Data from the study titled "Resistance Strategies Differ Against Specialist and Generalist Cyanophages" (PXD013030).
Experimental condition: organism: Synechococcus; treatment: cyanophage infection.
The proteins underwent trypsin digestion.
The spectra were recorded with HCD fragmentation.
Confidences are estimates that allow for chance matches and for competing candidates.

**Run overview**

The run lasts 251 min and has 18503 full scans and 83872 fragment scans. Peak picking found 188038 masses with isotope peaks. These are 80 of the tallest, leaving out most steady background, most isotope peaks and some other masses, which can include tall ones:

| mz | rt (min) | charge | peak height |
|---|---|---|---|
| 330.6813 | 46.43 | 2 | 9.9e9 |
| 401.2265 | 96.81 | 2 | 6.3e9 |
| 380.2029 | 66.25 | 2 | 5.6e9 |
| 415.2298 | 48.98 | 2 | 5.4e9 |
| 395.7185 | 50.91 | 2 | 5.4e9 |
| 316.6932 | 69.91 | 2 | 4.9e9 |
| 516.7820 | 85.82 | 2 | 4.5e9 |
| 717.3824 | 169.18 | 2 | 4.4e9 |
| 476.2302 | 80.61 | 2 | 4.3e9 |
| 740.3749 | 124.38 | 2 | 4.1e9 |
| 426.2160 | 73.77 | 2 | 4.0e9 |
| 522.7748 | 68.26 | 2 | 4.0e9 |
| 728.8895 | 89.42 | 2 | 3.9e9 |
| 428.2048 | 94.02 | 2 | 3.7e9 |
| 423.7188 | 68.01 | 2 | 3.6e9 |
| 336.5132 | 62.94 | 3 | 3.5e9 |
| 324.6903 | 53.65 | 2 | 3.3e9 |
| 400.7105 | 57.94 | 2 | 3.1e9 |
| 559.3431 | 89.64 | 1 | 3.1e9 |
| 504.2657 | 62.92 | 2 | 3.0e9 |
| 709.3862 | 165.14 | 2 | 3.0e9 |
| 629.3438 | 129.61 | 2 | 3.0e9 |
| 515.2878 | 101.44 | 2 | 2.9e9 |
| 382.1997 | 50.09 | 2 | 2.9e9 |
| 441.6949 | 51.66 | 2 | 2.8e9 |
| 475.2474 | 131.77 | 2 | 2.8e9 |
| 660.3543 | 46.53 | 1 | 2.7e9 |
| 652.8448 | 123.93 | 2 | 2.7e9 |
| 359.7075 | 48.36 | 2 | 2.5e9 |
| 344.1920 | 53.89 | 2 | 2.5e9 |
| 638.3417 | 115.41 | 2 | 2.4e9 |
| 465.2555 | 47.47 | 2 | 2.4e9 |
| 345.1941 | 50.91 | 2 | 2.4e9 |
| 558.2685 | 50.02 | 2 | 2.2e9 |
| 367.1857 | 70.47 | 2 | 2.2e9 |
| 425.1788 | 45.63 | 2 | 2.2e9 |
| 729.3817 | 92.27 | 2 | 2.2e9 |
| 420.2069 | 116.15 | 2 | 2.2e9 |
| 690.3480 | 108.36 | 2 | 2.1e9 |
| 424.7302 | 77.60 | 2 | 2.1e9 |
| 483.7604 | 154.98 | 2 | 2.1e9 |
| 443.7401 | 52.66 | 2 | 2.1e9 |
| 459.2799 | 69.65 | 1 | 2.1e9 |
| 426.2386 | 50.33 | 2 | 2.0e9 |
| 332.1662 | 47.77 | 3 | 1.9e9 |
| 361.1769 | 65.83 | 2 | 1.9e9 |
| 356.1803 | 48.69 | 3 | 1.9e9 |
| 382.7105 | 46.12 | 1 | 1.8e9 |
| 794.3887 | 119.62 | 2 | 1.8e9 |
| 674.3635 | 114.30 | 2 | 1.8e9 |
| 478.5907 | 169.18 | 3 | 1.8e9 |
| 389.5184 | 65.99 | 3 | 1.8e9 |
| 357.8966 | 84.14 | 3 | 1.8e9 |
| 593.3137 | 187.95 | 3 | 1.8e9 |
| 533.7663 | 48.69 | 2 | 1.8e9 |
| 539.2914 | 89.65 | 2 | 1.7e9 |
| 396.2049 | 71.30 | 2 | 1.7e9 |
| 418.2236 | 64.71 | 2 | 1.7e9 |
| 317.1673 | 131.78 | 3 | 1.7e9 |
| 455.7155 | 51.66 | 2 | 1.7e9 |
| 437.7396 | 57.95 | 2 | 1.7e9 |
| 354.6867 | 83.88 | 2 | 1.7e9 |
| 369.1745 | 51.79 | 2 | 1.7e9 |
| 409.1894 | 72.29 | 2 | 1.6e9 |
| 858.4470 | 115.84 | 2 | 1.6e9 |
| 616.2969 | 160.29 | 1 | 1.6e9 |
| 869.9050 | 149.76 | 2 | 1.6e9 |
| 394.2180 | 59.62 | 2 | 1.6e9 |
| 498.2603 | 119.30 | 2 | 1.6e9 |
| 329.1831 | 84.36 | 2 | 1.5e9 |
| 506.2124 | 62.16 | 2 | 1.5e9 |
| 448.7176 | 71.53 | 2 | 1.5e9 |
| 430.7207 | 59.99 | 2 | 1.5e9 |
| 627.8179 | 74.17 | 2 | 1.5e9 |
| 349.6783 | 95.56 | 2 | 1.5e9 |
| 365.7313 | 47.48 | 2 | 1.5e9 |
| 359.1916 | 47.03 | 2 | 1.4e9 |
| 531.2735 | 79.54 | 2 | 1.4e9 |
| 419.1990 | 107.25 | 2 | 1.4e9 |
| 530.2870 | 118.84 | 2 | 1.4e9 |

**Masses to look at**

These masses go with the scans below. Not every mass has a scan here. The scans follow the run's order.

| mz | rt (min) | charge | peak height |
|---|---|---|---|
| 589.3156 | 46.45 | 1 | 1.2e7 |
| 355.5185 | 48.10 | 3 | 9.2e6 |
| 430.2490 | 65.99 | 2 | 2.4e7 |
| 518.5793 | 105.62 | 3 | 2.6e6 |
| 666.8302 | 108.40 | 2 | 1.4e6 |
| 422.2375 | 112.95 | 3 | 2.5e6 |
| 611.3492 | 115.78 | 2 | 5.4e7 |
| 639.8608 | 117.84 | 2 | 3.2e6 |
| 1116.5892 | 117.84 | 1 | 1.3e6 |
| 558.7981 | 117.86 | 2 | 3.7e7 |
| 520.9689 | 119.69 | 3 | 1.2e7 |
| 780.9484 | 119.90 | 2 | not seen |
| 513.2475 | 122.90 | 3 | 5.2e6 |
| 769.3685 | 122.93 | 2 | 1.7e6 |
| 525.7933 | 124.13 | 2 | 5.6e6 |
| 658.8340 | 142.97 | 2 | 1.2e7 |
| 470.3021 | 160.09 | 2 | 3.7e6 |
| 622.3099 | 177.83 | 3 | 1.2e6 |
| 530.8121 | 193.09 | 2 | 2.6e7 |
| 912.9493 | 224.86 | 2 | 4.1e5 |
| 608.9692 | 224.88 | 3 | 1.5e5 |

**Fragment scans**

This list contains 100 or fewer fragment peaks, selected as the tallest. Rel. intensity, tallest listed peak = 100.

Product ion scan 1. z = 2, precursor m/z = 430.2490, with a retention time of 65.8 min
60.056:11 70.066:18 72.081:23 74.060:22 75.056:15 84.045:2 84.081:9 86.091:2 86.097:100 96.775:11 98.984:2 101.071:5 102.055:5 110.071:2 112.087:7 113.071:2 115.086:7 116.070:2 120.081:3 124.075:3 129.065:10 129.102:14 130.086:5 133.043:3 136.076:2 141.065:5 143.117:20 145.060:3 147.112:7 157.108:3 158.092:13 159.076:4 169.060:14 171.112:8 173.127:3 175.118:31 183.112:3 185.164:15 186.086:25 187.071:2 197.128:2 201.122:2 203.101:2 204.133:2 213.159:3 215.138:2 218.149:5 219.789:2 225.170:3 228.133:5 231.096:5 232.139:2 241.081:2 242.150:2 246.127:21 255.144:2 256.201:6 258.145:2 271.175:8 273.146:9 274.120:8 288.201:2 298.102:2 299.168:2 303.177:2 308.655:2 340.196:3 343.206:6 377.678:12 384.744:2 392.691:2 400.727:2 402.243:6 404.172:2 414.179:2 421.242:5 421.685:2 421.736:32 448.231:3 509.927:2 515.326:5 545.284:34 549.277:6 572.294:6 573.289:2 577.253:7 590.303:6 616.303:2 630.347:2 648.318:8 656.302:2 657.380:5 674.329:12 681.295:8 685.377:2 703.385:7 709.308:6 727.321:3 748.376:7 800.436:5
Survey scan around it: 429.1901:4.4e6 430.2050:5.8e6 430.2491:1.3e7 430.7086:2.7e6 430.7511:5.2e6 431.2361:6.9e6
First choice: RLAAC[Carbamidomethyl]LR (confident, 99%)
Fragment assignments: imm. L/I at 86.097, imm. R-17 at 112.087, imm. C(cam) at 133.043, y1-18 at 157.108, y1-17 at 158.092, y1 at 175.118, y2-17 at 271.175, y2 at 288.201, prec-18^2 at 421.242, prec-17^2 at 421.736, y3 at 448.231, b5 at 572.294, y5 at 590.303, a6 at 657.380, b6 at 685.377, y6 at 703.385

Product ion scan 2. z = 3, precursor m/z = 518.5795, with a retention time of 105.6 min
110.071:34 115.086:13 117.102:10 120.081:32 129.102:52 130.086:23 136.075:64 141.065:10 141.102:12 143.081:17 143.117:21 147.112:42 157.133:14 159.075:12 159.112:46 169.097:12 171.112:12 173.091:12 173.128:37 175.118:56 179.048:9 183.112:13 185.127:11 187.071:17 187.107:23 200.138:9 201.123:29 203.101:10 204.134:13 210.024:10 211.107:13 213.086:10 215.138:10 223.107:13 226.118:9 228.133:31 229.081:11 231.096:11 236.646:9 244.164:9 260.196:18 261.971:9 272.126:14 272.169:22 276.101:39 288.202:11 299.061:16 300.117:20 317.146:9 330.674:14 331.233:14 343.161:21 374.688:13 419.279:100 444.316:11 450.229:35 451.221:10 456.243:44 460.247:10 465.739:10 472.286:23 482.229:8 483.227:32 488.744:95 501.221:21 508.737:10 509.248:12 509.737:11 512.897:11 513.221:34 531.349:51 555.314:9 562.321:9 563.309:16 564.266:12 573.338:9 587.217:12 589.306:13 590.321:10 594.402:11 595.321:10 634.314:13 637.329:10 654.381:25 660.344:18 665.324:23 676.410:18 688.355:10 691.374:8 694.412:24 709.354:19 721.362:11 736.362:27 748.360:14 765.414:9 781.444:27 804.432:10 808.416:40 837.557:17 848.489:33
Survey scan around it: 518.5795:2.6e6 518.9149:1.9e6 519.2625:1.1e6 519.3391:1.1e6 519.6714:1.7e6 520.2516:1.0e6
First choice: NTHSM[Oxidation]ADSYSLAIK (confident, 99%)
Fragment assignments: imm. H at 110.071, y1-18 at 129.102, y1-17 at 130.086, imm. Y at 136.075, y1 at 147.112, y2 at 260.196, y3 at 331.233, y4 at 444.316, y5 at 531.349, b5 at 587.217, y6 at 694.412, y7 at 781.444

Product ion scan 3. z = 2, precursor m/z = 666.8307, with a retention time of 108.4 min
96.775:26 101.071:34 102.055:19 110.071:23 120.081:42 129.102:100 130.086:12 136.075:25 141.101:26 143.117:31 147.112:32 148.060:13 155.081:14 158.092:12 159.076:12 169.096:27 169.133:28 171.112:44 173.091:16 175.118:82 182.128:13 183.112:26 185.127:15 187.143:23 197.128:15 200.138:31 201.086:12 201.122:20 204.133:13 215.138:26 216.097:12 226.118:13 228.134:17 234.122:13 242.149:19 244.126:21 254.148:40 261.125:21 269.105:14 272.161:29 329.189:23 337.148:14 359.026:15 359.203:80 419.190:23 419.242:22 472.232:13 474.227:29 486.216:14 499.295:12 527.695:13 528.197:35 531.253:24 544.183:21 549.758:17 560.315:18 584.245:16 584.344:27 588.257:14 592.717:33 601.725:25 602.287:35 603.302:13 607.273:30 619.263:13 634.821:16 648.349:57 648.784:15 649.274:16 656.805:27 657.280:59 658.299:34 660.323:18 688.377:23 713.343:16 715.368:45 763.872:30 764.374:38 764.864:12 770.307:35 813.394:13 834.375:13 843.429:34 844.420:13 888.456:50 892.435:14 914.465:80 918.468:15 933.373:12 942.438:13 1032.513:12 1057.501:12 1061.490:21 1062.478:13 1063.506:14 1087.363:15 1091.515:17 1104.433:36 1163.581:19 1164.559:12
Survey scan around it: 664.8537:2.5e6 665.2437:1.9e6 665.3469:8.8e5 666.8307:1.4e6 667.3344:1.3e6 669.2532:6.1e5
First choice: ASLM[Oxidation]AQLQDPSR (confident, 99%)
Fragment assignments: imm. Q at 101.071, y1-17 at 158.092, b2 at 159.076, y1 at 175.118, b3-18 at 254.148, b3 at 272.161, y3 at 359.203, b4 at 419.190, y4 at 474.227, y9^2 at 531.253, y5 at 602.287, y6 at 715.368, y7 at 843.429, y8 at 914.465, y9 at 1061.490

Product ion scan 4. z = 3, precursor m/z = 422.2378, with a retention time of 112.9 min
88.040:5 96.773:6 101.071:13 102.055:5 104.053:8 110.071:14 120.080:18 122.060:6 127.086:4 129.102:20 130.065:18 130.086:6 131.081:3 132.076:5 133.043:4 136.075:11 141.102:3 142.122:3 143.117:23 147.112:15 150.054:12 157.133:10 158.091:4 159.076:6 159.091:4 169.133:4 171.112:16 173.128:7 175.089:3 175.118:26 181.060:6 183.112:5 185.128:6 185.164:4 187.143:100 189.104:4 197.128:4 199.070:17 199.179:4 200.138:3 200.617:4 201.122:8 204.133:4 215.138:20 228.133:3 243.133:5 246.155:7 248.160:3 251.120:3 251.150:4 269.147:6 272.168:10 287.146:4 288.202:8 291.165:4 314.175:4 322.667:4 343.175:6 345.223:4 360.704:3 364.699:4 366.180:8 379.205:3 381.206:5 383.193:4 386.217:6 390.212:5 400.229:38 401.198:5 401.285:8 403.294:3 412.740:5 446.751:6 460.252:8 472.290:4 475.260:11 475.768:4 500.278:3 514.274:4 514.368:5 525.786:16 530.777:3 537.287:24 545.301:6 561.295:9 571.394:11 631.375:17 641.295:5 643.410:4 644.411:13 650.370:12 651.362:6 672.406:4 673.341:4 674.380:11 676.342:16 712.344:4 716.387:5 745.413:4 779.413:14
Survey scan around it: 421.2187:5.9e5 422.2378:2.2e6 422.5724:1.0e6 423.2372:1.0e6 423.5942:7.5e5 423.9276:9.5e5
First choice: TLTGIEIHPGAR (confident, 99%)
Fragment assignments: imm. E at 102.055, imm. H at 110.071, y1-17 at 158.091, y1 at 175.118, a2 at 187.143, b2-18 at 197.128, y4^2 at 200.617, b2 at 215.138, y2 at 246.155, y5^2 at 269.147, y7-18^2 at 381.206, y7^2 at 390.212, y4 at 400.229, TGIE internal at 401.198, y8^2 at 446.751, y9^2 at 475.260, y10^2 at 525.786, y5 at 537.287, y6 at 650.370, y7 at 779.413

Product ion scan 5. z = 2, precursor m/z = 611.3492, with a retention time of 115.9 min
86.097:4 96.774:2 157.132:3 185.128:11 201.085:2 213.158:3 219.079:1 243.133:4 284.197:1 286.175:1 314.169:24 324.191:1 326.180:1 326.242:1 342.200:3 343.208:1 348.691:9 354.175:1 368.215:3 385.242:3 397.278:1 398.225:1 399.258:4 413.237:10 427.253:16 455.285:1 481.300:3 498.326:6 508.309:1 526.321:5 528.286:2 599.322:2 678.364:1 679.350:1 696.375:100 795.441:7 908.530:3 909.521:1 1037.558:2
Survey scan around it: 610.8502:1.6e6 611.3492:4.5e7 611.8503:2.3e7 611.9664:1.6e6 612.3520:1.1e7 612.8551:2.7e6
First choice: LAELVPAGGAPAR (confident, 99%)
Fragment assignments: imm. L/I at 86.097, a2 at 157.132, b2 at 185.128, AE internal at 201.085, LV internal at 213.158, EL internal at 243.133, a3 at 286.175, b3 at 314.169, ELV-18 internal at 324.191, y3-17 at 326.180, ELV internal at 342.200, y3 at 343.208, y8^2 at 348.691, PAGGA internal at 354.175, y9^2 at 398.225, a4 at 399.258, AELV internal at 413.237, b4 at 427.253, a5 at 498.326, b5-18 at 508.309, b5 at 526.321, y6 at 528.286, y7 at 599.322, y8-17 at 679.350, y8 at 696.375, y9 at 795.441, y10 at 908.530

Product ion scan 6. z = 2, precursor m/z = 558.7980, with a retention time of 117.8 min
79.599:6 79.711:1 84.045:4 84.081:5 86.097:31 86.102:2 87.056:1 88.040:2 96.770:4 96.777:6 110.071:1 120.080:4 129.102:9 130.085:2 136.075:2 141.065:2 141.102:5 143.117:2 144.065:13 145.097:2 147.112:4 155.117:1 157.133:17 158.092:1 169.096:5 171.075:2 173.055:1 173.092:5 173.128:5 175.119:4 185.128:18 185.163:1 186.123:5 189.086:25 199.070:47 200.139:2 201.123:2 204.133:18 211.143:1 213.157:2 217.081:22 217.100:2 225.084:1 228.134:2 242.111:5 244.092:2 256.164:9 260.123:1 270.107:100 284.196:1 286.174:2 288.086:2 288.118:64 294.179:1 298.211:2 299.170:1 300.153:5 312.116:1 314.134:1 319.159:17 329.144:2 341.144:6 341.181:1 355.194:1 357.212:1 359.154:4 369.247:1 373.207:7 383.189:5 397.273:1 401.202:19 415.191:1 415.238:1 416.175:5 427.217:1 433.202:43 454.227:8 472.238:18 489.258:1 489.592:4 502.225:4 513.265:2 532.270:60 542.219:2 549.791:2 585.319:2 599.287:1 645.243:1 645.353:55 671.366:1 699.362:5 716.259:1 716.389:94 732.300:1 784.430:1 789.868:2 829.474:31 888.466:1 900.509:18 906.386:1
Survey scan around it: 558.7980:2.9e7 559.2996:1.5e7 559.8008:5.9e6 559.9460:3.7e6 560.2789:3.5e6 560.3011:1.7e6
First choice: DIATAIWDVL (probable, 95%)
Fragment assignments: imm. L/I at 86.097, a1 at 88.040, a2 at 201.123, y2-18 at 213.157, IAT internal at 286.174, b3 at 300.153, IATA internal at 357.212, a4 at 373.207, b4-18 at 383.189, b4 at 401.202, IWD internal at 415.191, b5-18 at 454.227, b5 at 472.238, y4 at 532.270, prec-18^2 at 549.791, b6 at 585.319, y5 at 645.353, y6 at 716.389, y8 at 888.466

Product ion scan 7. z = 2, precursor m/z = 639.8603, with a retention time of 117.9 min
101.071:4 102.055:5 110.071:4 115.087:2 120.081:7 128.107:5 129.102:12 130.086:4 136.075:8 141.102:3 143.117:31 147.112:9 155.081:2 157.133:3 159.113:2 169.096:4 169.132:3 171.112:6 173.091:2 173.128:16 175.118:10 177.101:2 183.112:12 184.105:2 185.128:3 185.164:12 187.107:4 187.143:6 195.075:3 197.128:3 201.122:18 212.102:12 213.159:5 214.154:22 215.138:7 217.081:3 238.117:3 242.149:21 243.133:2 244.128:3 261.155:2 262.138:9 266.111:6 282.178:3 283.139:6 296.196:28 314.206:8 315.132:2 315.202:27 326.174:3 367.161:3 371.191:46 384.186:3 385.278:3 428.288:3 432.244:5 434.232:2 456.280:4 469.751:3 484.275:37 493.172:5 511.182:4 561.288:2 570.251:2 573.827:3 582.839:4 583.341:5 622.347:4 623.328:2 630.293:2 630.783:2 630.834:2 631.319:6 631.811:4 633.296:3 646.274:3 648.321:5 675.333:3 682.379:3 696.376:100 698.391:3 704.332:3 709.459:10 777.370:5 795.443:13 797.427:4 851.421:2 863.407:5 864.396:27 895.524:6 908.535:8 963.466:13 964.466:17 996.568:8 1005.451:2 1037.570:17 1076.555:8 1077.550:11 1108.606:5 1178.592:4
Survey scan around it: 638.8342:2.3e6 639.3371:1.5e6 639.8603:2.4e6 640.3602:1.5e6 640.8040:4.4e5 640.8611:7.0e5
Compared with scan 5, this peptide measures about 57.02 Da heavier. The peaks in common include scan 5's y8, y9 and y10. Moved by the same mass: that scan's b2 to 242.149, b3 to 371.191, b4 to 484.275, b5 to 583.341.
First choice: [Carbamidomethyl]-LAELVPAGGAPAR (probable, 90%)
Fragment assignments: imm. E at 102.055, a1 at 143.117, b1 at 171.112, y1 at 175.118, a2 at 214.154, b2 at 242.149, PAGG internal at 283.139, b3 at 371.191, a4 at 456.280, b4 at 484.275, b5 at 583.341, y8 at 696.376, y9 at 795.443, y10 at 908.535, y11 at 1037.570, y12 at 1108.606

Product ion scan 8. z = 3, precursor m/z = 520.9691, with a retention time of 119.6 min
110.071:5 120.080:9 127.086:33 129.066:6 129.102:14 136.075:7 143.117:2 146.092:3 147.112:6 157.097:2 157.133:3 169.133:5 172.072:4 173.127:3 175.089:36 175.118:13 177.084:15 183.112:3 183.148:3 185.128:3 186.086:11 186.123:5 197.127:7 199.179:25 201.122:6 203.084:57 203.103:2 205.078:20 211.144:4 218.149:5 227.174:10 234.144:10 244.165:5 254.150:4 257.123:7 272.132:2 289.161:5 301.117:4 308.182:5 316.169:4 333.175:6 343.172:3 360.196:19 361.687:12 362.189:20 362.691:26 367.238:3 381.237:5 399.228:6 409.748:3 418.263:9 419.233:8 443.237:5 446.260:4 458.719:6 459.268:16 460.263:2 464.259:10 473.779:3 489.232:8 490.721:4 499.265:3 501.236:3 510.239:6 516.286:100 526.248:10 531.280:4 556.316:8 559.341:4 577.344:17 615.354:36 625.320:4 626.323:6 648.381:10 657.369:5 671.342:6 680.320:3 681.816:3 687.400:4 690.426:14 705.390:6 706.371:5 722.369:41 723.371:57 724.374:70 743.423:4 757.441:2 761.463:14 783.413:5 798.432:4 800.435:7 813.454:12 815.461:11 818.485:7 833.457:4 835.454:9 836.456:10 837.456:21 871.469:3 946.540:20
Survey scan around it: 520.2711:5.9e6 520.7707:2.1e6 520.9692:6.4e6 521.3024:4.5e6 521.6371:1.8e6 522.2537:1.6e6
First choice: IGHGVILAGQVGVANR (confident, 99%)
Fragment assignments: imm. H at 110.071, a2 at 143.117, y1 at 175.118, AGQ internal at 257.123, y2-17 at 272.132, y2 at 289.161, y6^2 at 308.182, y3-17 at 343.172, y3 at 360.196, b8^2 at 381.237, b9^2 at 409.748, y4 at 459.268, b5 at 464.259, b10^2 at 473.779, y5-17 at 499.265, y5 at 516.286, b6 at 577.344, y6 at 615.354, b7 at 690.426, b8 at 761.463, y8-17 at 783.413, y8 at 800.435, b9 at 818.485, y9 at 871.469, b10 at 946.540

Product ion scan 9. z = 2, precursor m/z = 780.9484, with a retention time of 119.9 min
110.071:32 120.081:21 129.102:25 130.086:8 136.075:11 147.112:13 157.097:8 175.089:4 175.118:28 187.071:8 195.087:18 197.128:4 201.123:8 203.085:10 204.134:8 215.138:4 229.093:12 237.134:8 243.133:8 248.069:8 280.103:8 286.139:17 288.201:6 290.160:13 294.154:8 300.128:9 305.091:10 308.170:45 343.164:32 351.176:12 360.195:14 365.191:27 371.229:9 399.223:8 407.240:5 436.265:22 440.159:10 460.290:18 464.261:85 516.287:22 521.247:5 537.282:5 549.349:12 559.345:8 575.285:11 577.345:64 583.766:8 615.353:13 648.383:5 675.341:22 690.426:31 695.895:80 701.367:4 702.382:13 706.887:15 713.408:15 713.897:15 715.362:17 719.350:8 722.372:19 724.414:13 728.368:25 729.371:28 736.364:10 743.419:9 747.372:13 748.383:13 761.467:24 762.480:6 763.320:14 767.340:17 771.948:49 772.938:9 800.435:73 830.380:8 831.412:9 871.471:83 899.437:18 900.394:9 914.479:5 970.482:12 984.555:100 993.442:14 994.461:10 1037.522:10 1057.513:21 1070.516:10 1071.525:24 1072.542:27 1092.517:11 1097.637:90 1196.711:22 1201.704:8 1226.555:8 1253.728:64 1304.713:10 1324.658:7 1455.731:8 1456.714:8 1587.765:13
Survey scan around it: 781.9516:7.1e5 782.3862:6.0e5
The same neutral mass as scan 8, at another charge and at about the same time. The peaks in common include scan 8's b7, b8, y1, y3, y5, y6, y8 and y9.
First choice: IGHGVILAGQVGVANR (confident, 99%)
Fragment assignments: imm. H at 110.071, GV-28 internal at 129.102, GV internal at 157.097, y1 at 175.118, GH internal at 195.087, b3-18 at 290.160, HGV internal at 294.154, b3 at 308.170, GHGV internal at 351.176, y3 at 360.195, b4 at 365.191, HGVI internal at 407.240, a5 at 436.265, b5 at 464.261, y5 at 516.287, a6 at 549.349, b6 at 577.345, y6 at 615.353, b7 at 690.426, y14^2 at 695.895, y15^2 at 724.414, y7 at 743.419, b8 at 761.467, prec-18^2 at 771.948, y8 at 800.435, y9 at 871.471, y10 at 984.555, y11 at 1097.637, y12 at 1196.711, b13 at 1201.704, y13 at 1253.728

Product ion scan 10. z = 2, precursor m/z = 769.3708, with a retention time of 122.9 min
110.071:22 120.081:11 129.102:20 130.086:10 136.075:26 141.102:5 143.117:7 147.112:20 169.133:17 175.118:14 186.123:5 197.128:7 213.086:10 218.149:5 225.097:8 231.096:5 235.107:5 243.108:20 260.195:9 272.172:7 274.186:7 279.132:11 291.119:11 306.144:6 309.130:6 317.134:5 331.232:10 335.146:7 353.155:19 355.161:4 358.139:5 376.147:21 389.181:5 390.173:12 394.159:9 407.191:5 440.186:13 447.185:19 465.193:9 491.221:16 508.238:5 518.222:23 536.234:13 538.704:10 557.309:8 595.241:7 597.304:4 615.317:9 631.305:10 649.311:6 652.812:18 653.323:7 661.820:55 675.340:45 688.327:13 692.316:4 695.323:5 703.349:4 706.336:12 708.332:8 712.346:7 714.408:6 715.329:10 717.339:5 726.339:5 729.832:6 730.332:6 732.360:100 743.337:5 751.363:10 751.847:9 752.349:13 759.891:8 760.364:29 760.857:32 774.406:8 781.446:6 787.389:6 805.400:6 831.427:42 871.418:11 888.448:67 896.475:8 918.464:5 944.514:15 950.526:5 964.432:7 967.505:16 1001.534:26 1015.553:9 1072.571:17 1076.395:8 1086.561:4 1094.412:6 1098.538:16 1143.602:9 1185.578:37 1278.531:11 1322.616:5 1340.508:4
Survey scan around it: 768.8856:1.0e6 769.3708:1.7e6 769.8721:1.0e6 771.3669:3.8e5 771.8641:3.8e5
Relative to scan 2, this peptide measures about 15.99 Da lighter. Recurring here: scan 2's y1, y2, y3 and y7.
First choice: NTHSMADSYSLAIK (confident, 99%)
Fragment assignments: imm. H at 110.071, y1-18 at 129.102, y1-17 at 130.086, imm. Y at 136.075, y1 at 147.112, y2 at 260.195, y3 at 331.232, b3-18 at 335.146, b3 at 353.155, b4 at 440.186, b10-18^2 at 538.704, b11-18^2 at 595.241, y12-18^2 at 652.812, y12^2 at 661.820, y13-18^2 at 703.349, y13^2 at 712.346, prec-18^2 at 760.364, prec-17^2 at 760.857, y7 at 781.446, y8 at 896.475, y9 at 967.505, b10-18 at 1076.395, b10 at 1094.412, y10 at 1098.538, y11 at 1185.578, b12 at 1278.531, y12 at 1322.616

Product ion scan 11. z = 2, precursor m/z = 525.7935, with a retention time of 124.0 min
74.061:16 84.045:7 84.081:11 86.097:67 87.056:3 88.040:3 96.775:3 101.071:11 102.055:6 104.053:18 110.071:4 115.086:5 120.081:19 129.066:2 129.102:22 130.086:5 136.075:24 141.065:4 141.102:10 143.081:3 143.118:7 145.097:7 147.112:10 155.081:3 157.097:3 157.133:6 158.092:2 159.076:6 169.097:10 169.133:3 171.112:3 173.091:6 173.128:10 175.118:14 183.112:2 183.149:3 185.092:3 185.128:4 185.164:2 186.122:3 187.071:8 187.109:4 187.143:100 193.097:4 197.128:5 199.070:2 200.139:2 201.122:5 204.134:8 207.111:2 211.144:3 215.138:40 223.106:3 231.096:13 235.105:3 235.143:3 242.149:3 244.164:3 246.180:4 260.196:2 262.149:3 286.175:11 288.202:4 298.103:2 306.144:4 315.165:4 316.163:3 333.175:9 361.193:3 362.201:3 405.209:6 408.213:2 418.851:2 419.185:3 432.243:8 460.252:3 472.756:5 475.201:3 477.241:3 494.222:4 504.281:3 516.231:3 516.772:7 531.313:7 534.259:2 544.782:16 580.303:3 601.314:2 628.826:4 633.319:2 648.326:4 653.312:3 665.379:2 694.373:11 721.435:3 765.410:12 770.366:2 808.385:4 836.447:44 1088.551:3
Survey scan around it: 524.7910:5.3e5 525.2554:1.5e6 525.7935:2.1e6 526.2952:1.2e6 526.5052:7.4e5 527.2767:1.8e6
First choice: TLAAYVVEGK (confident, 99%)
Fragment assignments: a1 at 74.061, imm. E-18 at 84.045, imm. K-17 at 84.081, imm. L/I at 86.097, imm. E at 102.055, AA-28 internal at 115.086, y1-18 at 129.102, y1-17 at 130.086, imm. Y at 136.075, AA internal at 143.081, y1 at 147.112, LA-28 internal at 157.133, EG-28 internal at 159.076, LA internal at 185.128, y2-18 at 186.122, EG internal at 187.071, y2-17 at 187.109, a2 at 187.143, b2-18 at 197.128, y2 at 204.134, AY-28 internal at 207.111, b2 at 215.138, AY internal at 235.105, b3 at 286.175, AAY internal at 306.144, y3-18 at 315.165, y3 at 333.175, AAYV internal at 405.209, y4 at 432.243, y5 at 531.313, y6 at 694.373, y7 at 765.410, y8 at 836.447

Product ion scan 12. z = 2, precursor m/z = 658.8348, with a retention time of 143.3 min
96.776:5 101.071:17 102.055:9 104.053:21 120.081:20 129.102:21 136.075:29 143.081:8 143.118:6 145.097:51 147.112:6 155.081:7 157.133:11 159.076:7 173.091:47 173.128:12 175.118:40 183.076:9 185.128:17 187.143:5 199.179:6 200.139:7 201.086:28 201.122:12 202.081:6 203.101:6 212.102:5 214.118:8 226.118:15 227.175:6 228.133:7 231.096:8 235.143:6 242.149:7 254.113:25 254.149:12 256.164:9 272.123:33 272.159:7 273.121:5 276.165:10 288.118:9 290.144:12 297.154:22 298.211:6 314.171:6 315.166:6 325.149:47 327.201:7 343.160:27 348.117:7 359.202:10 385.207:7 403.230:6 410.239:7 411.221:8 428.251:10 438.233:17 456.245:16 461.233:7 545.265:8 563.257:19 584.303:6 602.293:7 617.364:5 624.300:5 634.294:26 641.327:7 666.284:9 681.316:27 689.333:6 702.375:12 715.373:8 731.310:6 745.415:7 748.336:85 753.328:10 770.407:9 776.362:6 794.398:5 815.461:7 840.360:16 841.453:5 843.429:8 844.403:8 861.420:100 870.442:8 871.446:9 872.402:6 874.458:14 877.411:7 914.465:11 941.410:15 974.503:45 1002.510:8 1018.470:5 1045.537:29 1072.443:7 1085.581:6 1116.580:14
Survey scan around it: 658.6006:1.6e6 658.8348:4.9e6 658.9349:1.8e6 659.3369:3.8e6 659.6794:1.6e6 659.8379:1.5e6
Against scan 3, the neutral mass is about 15.99 Da lighter. The peaks in common include scan 3's b2, b3, y1, y3 and y8.
First choice: ASLMAQLQDPSR (probable, 90%)
Fragment assignments: imm. Q at 101.071, imm. M at 104.053, b2 at 159.076, y1 at 175.118, b3-18 at 254.149, b3 at 272.159, y3 at 359.202, b6 at 602.293, b7 at 715.373, b8 at 843.429, y8 at 914.465

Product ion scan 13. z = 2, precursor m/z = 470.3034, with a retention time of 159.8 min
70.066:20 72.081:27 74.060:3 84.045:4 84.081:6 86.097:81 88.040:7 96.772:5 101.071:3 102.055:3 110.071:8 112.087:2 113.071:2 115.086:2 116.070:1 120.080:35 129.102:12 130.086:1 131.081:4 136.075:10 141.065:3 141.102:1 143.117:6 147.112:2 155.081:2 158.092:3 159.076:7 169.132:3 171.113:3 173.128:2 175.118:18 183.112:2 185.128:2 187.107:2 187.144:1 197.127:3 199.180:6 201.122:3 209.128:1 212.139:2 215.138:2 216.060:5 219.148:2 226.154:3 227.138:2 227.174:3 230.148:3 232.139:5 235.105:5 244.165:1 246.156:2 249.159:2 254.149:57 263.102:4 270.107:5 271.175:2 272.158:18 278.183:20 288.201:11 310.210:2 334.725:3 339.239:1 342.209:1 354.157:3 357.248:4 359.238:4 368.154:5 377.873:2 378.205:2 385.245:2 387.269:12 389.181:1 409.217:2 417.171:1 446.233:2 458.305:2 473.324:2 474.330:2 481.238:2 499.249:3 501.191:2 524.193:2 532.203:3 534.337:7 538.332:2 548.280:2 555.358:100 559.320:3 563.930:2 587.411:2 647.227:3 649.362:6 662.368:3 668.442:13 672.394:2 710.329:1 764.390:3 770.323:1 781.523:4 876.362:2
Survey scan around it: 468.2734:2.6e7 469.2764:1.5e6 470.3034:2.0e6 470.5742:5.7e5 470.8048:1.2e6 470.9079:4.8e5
First choice: GTLLPVLAR (confident, 99%)
Fragment assignments: imm. P at 70.066, imm. V at 72.081, imm. T at 74.060, imm. L/I at 86.097, imm. R-17 at 112.087, a2 at 131.081, b2-18 at 141.065, y1-17 at 158.092, b2 at 159.076, PV-28 internal at 169.132, y1 at 175.118, LA internal at 185.128, TL-28 internal at 187.144, PV internal at 197.127, LL-28 internal at 199.180, TL internal at 215.138, LL internal at 227.174, a3 at 244.165, y2 at 246.156, b3-18 at 254.149, b3 at 272.158, y5^2 at 278.183, LPV internal at 310.210, y6^2 at 334.725, y3-17 at 342.209, a4 at 357.248, y3 at 359.238, b4 at 385.245, y4 at 458.305, y5-17 at 538.332, y5 at 555.358, y6 at 668.442, y7 at 781.523
Probable co-eluting peptide: KTPGDFDDFVLR (3+), giving b2 at 230.148, y2 at 288.201, y3 at 387.269, b5 at 499.249, y4 at 534.337, y5 at 649.362, y6 at 764.390

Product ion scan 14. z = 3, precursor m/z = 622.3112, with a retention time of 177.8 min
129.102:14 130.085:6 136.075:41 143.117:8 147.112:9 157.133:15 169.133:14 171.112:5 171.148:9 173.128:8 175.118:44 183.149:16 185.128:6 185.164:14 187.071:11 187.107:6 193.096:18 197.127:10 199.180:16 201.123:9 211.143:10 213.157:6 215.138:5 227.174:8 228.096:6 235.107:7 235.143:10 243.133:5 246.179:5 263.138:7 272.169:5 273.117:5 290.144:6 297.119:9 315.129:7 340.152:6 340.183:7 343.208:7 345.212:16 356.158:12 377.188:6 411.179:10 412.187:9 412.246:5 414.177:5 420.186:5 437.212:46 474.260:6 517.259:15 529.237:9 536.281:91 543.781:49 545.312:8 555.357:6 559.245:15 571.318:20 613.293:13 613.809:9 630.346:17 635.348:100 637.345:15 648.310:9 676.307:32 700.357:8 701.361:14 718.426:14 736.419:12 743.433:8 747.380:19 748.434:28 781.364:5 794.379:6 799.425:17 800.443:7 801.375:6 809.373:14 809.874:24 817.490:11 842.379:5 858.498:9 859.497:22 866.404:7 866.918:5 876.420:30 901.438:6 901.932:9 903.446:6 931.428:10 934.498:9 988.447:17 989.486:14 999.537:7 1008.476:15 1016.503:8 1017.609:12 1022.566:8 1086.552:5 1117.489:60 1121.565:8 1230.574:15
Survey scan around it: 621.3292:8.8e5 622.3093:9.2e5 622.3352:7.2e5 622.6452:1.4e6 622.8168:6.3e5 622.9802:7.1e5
First choice: YVEHFPSAGEIVVFDR (confident, 99%)
Fragment assignments: imm. Y at 136.075, y1 at 175.118, a2 at 235.143, b2 at 263.138, y2-17 at 273.117, y2 at 290.144, EHF internal at 414.177, y3-17 at 420.186, y3 at 437.212, b4 at 529.237, y4 at 536.281, b10^2 at 559.245, y5 at 635.348, a5 at 648.310, b5 at 676.307, y6 at 748.434, b7-18 at 842.379, b8 at 931.428, y8 at 934.498, b9 at 988.447, b10 at 1117.489, b11 at 1230.574

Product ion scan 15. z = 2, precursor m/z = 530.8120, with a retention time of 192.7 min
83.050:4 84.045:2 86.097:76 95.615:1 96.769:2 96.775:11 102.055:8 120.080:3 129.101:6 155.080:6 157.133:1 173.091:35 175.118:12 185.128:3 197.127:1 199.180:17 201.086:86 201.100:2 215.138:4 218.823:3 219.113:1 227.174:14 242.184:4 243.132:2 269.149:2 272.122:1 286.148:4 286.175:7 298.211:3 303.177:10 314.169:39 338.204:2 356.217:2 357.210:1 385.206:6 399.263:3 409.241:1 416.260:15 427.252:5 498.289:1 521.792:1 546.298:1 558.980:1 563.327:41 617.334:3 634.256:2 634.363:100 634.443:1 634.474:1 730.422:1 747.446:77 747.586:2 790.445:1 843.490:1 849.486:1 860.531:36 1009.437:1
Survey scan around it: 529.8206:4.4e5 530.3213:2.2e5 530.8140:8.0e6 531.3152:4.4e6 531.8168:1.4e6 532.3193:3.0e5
First choice: AEILAFLQR (confident, 99%)
Fragment assignments: imm. E-18 at 84.045, imm. L/I at 86.097, imm. E at 102.055, imm. F at 120.080, LA-28 internal at 157.133, a2 at 173.091, y1 at 175.118, LA internal at 185.128, IL-28 internal at 199.180, b2 at 201.086, EI-28 internal at 215.138, AF internal at 219.113, IL internal at 227.174, EI internal at 243.132, y2-17 at 286.148, a3 at 286.175, ILA internal at 298.211, y2 at 303.177, b3 at 314.169, EIL-18 internal at 338.204, EIL internal at 356.217, b4-18 at 409.241, y3 at 416.260, b4 at 427.252, b5 at 498.289, y4-17 at 546.298, y4 at 563.327, y5-17 at 617.334, y5 at 634.363, y6-17 at 730.422, y6 at 747.446, y7 at 860.531

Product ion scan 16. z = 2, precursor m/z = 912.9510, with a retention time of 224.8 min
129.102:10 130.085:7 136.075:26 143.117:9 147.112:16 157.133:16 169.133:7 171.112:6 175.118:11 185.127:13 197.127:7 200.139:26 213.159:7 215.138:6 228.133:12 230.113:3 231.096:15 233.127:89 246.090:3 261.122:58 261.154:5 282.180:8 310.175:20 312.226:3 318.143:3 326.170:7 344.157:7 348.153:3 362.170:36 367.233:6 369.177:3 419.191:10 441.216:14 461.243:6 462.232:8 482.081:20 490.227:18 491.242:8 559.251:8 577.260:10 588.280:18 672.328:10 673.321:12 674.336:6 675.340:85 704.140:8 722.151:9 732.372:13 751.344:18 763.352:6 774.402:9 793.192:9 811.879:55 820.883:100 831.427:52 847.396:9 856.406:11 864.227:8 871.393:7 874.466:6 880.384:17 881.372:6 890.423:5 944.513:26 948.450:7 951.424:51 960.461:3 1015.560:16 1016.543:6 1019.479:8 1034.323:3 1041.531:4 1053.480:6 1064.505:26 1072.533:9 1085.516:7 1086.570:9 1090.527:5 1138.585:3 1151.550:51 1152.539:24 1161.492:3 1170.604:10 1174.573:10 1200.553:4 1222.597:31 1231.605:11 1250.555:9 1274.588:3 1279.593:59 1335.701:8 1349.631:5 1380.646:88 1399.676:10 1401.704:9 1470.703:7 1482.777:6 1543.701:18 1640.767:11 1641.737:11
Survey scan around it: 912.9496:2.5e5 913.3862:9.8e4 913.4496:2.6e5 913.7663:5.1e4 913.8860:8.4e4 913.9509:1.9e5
First choice: LAPYTGASIAEYFMYK (confident, 99%)
Fragment assignments: y1-18 at 129.102, y1-17 at 130.085, imm. Y at 136.075, y1 at 147.112, a2 at 157.133, b2 at 185.127, TGA internal at 230.113, PY-28 internal at 233.127, PY internal at 261.122, b3 at 282.180, y2 at 310.175, PYT-18 internal at 344.157, PYT internal at 362.170, PYTG internal at 419.191, y3 at 441.216, PYTGA internal at 490.227, PYTGAS internal at 577.260, y4 at 588.280, y5 at 751.344, y13-18^2 at 763.352, y14-18^2 at 811.879, y14^2 at 820.883, y15-18^2 at 847.396, y15^2 at 856.406, b9 at 874.466, y6 at 880.384, y7 at 951.424, y8 at 1064.505, y9 at 1151.550, y11 at 1279.593, y12 at 1380.646, y13 at 1543.701, y14 at 1640.767

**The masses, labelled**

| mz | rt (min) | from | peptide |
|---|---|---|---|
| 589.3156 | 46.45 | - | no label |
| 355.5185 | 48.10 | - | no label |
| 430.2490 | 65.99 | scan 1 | RLAAC[Carbamidomethyl]LR |
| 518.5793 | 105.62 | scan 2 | NTHSM[Oxidation]ADSYSLAIK |
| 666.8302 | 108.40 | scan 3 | ASLM[Oxidation]AQLQDPSR |
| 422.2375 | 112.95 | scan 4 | TLTGIEIHPGAR |
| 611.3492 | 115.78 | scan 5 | LAELVPAGGAPAR |
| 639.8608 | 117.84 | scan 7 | [Carbamidomethyl]-LAELVPAGGAPAR |
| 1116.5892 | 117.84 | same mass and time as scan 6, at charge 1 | DIATAIWDVL |
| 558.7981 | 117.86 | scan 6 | DIATAIWDVL |
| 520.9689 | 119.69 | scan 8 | IGHGVILAGQVGVANR |
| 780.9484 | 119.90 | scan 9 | IGHGVILAGQVGVANR |
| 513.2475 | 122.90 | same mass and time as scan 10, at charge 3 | NTHSMADSYSLAIK |
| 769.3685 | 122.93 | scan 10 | NTHSMADSYSLAIK |
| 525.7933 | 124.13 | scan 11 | TLAAYVVEGK |
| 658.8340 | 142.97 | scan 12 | ASLMAQLQDPSR |
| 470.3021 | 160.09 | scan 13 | GTLLPVLAR |
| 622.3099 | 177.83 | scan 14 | YVEHFPSAGEIVVFDR |
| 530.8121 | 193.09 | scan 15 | AEILAFLQR |
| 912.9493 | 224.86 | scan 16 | LAPYTGASIAEYFMYK |
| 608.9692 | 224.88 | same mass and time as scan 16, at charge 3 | LAPYTGASIAEYFMYK |